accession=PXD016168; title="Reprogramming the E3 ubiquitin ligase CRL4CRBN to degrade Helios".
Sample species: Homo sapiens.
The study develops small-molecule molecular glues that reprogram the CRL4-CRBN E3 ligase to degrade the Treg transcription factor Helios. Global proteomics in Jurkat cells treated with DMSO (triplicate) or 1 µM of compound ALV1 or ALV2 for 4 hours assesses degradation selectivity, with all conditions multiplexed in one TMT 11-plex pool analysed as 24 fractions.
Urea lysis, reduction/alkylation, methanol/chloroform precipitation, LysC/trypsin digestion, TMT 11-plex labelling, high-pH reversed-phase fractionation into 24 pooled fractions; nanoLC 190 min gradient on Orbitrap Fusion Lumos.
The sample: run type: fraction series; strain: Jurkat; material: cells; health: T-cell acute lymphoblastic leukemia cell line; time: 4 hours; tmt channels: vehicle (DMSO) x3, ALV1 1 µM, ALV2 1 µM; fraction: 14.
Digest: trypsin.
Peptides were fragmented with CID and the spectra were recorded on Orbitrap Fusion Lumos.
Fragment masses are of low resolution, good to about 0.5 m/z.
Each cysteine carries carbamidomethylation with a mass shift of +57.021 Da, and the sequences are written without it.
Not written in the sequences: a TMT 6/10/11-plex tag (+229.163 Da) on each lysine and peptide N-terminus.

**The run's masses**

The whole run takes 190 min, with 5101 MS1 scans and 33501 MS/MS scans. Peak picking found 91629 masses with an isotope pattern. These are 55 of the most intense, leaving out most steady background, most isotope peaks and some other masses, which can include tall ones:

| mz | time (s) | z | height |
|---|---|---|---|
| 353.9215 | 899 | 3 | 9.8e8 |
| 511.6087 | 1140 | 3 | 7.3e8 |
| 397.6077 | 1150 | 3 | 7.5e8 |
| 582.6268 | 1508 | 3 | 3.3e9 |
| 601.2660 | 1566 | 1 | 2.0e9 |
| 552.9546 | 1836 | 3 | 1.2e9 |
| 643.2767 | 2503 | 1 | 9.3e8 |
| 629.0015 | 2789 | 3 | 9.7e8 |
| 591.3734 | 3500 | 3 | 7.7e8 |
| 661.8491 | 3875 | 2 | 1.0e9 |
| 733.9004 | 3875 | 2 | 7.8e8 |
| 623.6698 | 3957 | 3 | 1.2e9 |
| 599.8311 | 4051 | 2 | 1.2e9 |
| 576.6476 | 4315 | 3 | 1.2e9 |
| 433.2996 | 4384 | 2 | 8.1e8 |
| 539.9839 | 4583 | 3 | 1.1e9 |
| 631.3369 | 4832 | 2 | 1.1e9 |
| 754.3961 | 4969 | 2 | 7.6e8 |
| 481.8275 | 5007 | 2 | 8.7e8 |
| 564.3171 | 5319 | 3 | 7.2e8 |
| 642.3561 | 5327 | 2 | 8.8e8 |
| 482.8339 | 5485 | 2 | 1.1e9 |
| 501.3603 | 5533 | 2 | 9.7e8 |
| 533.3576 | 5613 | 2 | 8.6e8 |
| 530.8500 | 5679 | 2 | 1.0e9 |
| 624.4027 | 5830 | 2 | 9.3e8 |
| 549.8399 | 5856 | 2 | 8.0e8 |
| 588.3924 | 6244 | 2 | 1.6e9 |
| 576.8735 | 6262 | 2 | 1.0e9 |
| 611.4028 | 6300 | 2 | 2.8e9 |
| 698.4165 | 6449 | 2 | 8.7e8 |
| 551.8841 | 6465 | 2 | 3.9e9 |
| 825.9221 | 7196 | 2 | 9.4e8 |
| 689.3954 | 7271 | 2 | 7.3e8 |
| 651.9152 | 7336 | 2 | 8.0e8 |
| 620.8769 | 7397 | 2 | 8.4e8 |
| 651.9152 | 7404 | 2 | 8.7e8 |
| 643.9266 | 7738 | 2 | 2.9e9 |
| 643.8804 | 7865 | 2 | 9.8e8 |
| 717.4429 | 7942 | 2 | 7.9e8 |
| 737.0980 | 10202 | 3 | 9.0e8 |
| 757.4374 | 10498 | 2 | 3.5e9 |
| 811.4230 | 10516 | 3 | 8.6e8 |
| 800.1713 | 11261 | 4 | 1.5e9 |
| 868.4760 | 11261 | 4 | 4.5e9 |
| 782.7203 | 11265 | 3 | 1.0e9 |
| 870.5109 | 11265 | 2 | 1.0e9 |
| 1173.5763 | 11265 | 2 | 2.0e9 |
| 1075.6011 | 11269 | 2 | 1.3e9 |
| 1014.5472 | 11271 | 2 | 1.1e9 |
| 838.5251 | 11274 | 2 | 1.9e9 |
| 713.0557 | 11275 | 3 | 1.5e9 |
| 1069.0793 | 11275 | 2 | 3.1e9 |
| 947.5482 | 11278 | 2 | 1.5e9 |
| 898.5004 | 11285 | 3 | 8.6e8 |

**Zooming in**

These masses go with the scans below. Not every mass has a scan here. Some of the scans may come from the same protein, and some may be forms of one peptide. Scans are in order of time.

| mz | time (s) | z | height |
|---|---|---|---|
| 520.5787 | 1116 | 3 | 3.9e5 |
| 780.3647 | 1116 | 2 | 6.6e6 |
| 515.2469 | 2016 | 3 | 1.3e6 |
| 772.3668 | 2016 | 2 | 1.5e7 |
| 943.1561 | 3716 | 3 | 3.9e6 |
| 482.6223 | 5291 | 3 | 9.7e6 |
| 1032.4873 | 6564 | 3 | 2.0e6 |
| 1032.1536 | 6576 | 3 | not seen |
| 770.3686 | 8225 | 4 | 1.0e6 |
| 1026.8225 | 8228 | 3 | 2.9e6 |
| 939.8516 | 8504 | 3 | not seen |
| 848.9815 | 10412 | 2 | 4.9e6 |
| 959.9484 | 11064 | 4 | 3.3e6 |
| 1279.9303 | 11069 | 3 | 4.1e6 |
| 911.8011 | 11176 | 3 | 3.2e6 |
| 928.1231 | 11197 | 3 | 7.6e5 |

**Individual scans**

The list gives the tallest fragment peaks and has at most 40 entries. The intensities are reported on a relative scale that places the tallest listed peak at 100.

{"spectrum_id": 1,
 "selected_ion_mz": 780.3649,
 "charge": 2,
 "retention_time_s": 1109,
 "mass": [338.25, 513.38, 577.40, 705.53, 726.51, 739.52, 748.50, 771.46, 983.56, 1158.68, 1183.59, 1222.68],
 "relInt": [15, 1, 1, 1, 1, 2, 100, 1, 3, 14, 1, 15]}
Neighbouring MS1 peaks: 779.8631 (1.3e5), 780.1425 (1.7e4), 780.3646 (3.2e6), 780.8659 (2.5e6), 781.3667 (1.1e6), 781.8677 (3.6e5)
Identified fragments:
338.25: y2
1222.68: b10
983.56: y9
1183.59: y11
577.40: b3
Candidate: M[Oxidation]AEGGVTSEDYR
P(correct): 0.90
Source protein: Ataxin-3 (ATXN3, P54252)

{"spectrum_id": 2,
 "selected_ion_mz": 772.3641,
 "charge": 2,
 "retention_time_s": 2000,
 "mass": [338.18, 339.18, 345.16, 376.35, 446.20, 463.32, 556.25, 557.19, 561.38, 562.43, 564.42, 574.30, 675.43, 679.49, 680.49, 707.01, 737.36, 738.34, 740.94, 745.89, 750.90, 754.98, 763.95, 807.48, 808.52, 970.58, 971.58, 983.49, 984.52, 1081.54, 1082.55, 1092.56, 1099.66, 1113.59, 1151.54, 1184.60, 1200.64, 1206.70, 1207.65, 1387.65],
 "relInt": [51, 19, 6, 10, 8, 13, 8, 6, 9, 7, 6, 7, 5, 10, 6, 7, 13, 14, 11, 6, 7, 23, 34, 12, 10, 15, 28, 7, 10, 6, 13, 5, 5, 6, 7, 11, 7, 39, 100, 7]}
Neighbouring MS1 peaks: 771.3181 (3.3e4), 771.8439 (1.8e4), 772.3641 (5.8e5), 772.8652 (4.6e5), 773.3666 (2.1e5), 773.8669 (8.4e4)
Relative to scan 1, the neutral mass is about 16.00 Da lighter. The peaks in common include that scan's y2 and y9. Shifted by that mass: that scan's b3 to 561.38, b10 to 1206.70.
Identified fragments:
338.18: y2
1206.70: b10
561.38: b3
983.49: y9
564.42: y4-H2O
675.43: b5
Candidate: MAEGGVTSEDYR
P(correct): 0.90
Source protein: Ataxin-3 (ATXN3, P54252)

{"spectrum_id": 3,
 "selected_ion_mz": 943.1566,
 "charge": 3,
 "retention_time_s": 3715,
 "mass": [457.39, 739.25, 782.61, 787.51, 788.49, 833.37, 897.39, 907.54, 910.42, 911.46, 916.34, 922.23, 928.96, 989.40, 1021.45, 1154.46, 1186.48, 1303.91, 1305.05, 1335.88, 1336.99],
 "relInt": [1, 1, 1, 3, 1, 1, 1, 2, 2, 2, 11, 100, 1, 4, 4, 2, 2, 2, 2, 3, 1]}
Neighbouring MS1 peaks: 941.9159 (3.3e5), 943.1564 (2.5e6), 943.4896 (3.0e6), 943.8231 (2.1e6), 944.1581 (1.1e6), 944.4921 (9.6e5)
Identified fragments:
916.34: b6-H2O
1021.45: y16++
787.51: b5
788.49: b5 isotope
457.39: b2
Candidate: NISQDM[Oxidation]TQTSGTNLTSEELRK
P(correct): 0.90
Source protein: Ataxin-3 (ATXN3, P54252)

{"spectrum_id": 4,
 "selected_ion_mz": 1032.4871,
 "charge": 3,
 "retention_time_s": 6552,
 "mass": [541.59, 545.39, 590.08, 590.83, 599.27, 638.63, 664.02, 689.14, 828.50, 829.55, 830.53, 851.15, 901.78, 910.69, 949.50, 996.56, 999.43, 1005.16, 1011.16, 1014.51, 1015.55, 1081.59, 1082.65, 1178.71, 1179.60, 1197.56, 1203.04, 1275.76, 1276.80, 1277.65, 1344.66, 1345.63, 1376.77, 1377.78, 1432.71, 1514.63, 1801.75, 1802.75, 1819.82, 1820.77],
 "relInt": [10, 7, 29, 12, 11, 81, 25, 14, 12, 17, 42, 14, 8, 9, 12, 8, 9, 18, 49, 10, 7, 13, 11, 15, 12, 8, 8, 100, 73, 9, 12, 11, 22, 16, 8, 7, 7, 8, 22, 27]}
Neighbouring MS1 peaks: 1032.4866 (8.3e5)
Identified fragments:
1275.76: y12 or y22++
638.63: y12++
590.08: y11++
1820.77: b13 isotope
1819.82: b13
1376.77: y13
1377.78: y13 isotope
1178.71: y11
689.14: y13++
851.15: b12-H2O++ or y22+++
1081.59: y10
1179.60: y11 isotope
1344.66: b9
828.50: y7
949.50: b6 or y17++
1345.63: b9 isotope
599.27: b8++
541.59: y10++
910.69: b13++
1203.04: b19++
1197.56: b8
1802.75: b13-H2O isotope
545.39: b3
1801.75: b13-H2O
1514.63: b11-H2O
Candidate: DTVCEDM[Oxidation]TFSTWTPPPGVHSQTLSR as its M+1 isotope
P(correct): 0.90
Source protein: Adhesion G protein-coupled receptor E5 (ADGRE5, P48960) (or a close relative)

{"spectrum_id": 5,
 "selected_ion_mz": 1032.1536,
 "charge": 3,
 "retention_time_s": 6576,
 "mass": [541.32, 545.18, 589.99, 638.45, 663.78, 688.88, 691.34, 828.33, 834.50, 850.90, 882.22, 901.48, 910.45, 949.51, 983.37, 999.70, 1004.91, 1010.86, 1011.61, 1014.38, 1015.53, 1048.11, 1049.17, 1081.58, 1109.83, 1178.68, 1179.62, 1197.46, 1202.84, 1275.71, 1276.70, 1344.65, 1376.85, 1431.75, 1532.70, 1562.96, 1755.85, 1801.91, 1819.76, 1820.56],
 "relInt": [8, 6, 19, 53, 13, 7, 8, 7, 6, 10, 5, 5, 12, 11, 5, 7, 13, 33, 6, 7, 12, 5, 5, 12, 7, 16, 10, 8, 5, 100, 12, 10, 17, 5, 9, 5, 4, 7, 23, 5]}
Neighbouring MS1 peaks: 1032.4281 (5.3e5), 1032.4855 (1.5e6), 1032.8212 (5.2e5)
Identified fragments:
1275.71: y12 or y22++
638.45: y12++
1819.76: b13
589.99: y11++
1376.85: y13
1178.68: y11
1081.58: y10
910.45: b13++ or y8-NH3
949.51: b6 or y17++
1179.62: y11 isotope
1344.65: b9
850.90: y22+++ or b12-H2O++
1532.70: b11
691.34: y6
1197.46: b8
541.32: y10++
828.33: y7
1801.91: b13-H2O
688.88: y13++
545.18: b3
834.50: b5
1562.96: y14
1202.84: b19++
901.48: b13-H2O++
1431.75: b10
Candidate: DTVCEDM[Oxidation]TFSTWTPPPGVHSQTLSR
P(correct): 0.99
Source protein: Adhesion G protein-coupled receptor E5 (ADGRE5, P48960) (or a close relative)

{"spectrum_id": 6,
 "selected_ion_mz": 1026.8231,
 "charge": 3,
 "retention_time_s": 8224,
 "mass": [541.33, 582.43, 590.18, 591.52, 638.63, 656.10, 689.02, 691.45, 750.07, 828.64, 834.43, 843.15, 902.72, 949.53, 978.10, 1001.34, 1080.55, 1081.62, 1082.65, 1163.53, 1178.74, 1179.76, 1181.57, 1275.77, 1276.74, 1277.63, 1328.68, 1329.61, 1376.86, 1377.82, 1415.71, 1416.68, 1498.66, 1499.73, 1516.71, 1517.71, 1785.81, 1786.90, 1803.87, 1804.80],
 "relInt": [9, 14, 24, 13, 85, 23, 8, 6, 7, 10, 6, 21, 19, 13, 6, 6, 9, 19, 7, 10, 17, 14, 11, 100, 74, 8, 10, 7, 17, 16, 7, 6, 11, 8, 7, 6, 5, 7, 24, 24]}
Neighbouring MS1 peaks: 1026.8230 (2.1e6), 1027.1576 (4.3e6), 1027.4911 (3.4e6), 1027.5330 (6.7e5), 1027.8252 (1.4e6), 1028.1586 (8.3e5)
Against scan 5, the neutral mass is about 15.99 Da lighter. Shared peaks include that scan's y6, y7, y10, y11, y11++, y12++, y13 and y13++. Moved by the same mass: scan 5's b8 to 1181.57, b9 to 1328.68, b10 to 1415.71, b11 to 1516.71, b13 to 1803.87.
Identified fragments:
1275.77: y12
638.63: y12++
1276.74: y12 isotope
1803.87: b13
1804.80: b13 isotope
590.18: y11++
843.15: b12-H2O++
902.72: b13++
1081.62: y10
1178.74: y11
1376.86: y13
1377.82: y13 isotope
1179.76: y11 isotope
591.52: b8++
949.53: b6 or y17++
1498.66: b11-H2O
1181.57: b8
1163.53: b8-H2O
1328.68: b9
828.64: y7
1080.55: b7
689.02: y13++
1499.73: b11-H2O isotope
1329.61: b9 isotope
1082.65: y10 isotope
1415.71: b10
1516.71: b11
1517.71: b11 isotope
691.45: y6
1416.68: b10 isotope
834.43: b5
1785.81: b13-H2O
Candidate: DTVCEDMTFSTWTPPPGVHSQTLSR
P(correct): 0.99
Source protein: Adhesion G protein-coupled receptor E5 (ADGRE5, P48960) (or a close relative)

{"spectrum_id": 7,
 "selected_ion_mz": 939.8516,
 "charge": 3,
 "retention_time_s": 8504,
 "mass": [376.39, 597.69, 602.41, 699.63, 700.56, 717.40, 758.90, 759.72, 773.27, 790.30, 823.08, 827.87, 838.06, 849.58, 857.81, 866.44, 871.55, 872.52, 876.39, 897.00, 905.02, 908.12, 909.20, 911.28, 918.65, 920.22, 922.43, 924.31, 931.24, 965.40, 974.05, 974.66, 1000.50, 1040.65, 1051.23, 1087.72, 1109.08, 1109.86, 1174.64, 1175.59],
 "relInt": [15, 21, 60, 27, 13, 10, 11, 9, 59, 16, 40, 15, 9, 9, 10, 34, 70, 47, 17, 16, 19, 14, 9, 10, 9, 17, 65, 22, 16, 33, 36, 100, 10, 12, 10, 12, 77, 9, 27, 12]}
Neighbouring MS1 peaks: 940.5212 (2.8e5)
Identified fragments:
1109.08: b17++
871.55: y6
602.41: y3
773.27: b10++
872.52: y6 isotope
974.05: b14++
866.44: b12++
1174.64: y9
699.63: b9++
597.69: b7++
897.00: y15++
376.39: y1
1087.72: y8
1175.59: y9 isotope
717.40: y4
1000.50: y7
Candidate: KLPNNPAFGFVSSEPGDPEK
P(correct): 0.99
Source protein: Microtubule cross-linking factor 2 (MTCL2, O94964)

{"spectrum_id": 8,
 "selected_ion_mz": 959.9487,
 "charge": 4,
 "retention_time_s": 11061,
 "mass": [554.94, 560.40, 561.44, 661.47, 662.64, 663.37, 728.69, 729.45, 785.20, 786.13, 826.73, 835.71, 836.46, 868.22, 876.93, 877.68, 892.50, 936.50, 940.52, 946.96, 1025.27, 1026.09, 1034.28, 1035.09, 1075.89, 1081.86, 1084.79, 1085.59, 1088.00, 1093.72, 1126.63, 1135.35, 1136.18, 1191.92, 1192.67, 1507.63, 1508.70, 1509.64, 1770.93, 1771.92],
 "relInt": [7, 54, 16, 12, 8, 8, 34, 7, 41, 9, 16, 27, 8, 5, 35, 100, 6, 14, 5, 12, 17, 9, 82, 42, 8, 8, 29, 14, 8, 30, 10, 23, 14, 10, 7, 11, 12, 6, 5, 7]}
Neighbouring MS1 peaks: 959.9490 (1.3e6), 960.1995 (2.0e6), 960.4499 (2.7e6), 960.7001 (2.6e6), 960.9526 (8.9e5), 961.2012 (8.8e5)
Identified fragments:
1034.28: y16++
560.40: y3
785.20: b12++
728.69: b11++
1084.79: y17++
835.71: b13++
1135.35: y18++
1025.27: y16-H2O++
561.44: y3 isotope
661.47: y4
1126.63: b8
1191.92: y19++
1075.89: y17-H2O++ or y17-NH3++
1770.93: b14
Candidate: CNPGFSSFSEIITTPTETCDDINECATPSK
P(correct): 0.90
Source protein: Adhesion G protein-coupled receptor E5 (ADGRE5, P48960)

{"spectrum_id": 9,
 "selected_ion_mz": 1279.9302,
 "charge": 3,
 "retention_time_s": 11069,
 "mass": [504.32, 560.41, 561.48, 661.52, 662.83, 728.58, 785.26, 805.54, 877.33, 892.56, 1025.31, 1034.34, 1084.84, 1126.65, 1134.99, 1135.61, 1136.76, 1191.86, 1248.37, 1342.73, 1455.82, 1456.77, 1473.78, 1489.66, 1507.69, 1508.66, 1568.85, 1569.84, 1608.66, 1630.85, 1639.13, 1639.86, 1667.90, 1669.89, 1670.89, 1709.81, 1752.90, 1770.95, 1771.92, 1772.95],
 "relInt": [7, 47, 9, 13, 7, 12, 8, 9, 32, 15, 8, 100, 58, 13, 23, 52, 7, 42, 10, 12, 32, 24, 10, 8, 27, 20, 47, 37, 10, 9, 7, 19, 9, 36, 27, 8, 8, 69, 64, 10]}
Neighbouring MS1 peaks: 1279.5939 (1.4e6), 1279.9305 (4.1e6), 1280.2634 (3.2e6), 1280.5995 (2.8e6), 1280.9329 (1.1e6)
Identified fragments:
1034.34: y16++
1770.95: b14
1771.92: b14 isotope
1084.84: y17++
1135.61: y8
1568.85: b12
560.41: y3
1191.86: y19++
1569.84: b12 isotope
1669.89: b13
1455.82: b11
1670.89: b13 isotope
1507.69: y25-H2O++
1456.77: b11 isotope
1134.99: y18++
892.56: y6
661.52: y4
1126.65: b8
1342.73: b10 or b22-H2O++
728.58: b11++
1248.37: y20++
561.48: y3 isotope
805.54: b5
1025.31: y16-H2O++
1752.90: b14-H2O
785.26: b12++
1639.13: b27++
1136.76: y8 isotope
504.32: b2
Candidate: CNPGFSSFSEIITTPTETCDDINECATPSK as its M+1 isotope
P(correct): 0.90
Source protein: Adhesion G protein-coupled receptor E5 (ADGRE5, P48960)

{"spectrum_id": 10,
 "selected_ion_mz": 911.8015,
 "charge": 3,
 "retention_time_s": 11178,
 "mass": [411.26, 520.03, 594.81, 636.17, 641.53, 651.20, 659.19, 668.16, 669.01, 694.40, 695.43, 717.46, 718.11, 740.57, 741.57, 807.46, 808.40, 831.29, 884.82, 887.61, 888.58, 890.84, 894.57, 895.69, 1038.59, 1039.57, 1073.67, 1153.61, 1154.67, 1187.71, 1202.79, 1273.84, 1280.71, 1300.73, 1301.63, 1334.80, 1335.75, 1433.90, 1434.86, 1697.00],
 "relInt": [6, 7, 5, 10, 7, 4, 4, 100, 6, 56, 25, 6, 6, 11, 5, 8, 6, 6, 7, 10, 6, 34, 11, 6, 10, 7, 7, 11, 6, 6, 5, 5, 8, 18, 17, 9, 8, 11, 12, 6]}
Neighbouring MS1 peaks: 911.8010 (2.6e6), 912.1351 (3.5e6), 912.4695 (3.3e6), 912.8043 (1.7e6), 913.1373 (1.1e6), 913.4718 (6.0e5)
Identified fragments:
668.16: b10++
694.40: y6
695.43: y6 isotope
1300.73: y12
1301.63: y12 isotope
1433.90: b11
740.57: b5
894.57: y8
1153.61: y11
887.61: b6
1038.59: y10
1334.80: b10
1335.75: b10 isotope
807.46: y7
520.03: y10++
641.53: b4
1073.67: b8
1039.57: y10 isotope
717.46: b11++
1154.67: y11 isotope
831.29: y15++
1187.71: b9
411.26: y3
895.69: y8 isotope
1202.79: b21-H2O++
741.57: b5 isotope
651.20: y12++
Candidate: LALNVM[Oxidation]ADNFVFDGSSLPADVHR
P(correct): 0.99
Source protein: Lipid scramblase CLPTM1L (CLPTM1L, Q96KA5)

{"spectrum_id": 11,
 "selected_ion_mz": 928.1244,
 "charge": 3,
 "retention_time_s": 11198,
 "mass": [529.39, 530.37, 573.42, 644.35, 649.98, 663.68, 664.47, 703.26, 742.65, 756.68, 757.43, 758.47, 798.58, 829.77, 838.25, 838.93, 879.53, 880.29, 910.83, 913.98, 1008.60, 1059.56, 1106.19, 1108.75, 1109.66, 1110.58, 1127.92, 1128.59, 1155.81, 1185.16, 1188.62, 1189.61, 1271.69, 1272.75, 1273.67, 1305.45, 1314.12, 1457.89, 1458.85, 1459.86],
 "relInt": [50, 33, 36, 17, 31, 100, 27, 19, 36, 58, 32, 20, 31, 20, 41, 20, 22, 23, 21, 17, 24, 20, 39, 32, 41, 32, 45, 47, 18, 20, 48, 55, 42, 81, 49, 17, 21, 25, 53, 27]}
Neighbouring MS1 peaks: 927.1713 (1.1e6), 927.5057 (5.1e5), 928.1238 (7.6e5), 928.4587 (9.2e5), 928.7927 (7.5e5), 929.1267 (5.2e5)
Identified fragments:
663.68: b9++
756.68: b10++
529.39: y4
1188.62: b8
1127.92: b16++
1271.69: y10
838.25: b11++
573.42: b3
757.43: y6
1108.75: y9
1457.89: y11
879.53: b12-H2O++
758.47: y6 isotope
1059.56: b7
644.35: y5
Candidate: DIDEQTQEHWYTSYIDLLQR
P(correct): 0.90
Source protein: GATOR2 complex protein WDR24 (WDR24, Q96S15)

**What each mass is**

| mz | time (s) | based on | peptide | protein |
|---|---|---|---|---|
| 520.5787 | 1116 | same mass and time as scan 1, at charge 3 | M[Oxidation]AEGGVTSEDYR | ATXN3 |
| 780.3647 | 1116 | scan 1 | M[Oxidation]AEGGVTSEDYR | ATXN3 |
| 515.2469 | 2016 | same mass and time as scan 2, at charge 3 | MAEGGVTSEDYR | ATXN3 |
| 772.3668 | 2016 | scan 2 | MAEGGVTSEDYR | ATXN3 |
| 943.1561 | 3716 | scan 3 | NISQDM[Oxidation]TQTSGTNLTSEELRK | ATXN3 |
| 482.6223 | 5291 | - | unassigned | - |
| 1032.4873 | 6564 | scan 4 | DTVCEDM[Oxidation]TFSTWTPPPGVHSQTLSR as its M+1 isotope | ADGRE5 (or a close relative) |
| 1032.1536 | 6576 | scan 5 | DTVCEDM[Oxidation]TFSTWTPPPGVHSQTLSR | ADGRE5 (or a close relative) |
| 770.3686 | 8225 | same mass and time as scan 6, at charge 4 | DTVCEDMTFSTWTPPPGVHSQTLSR | ADGRE5 (or a close relative) |
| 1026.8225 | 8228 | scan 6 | DTVCEDMTFSTWTPPPGVHSQTLSR | ADGRE5 (or a close relative) |
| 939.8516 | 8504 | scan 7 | KLPNNPAFGFVSSEPGDPEK | MTCL2 |
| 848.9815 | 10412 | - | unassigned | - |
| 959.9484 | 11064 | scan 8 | CNPGFSSFSEIITTPTETCDDINECATPSK | ADGRE5 |
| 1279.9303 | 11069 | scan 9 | CNPGFSSFSEIITTPTETCDDINECATPSK as its M+1 isotope | ADGRE5 |
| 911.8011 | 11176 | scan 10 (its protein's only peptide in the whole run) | LALNVM[Oxidation]ADNFVFDGSSLPADVHR | CLPTM1L (rests on one peptide) |
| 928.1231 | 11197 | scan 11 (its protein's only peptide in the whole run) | DIDEQTQEHWYTSYIDLLQR | WDR24 (rests on one peptide) |

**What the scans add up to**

- Scans 1, 2 and 3: 2 peptides of Ataxin-3 (ATXN3, P54252). These scans cover residues 48-59 and 263-283 of its 361 residues.
- Scans 4, 5, 6, 8 and 9: 2 peptides of Adhesion G protein-coupled receptor E5 (ADGRE5, P48960). These scans cover residues 44-73 and 253-277 of its 835 residues. 1 of the peptides could also come from a close relative.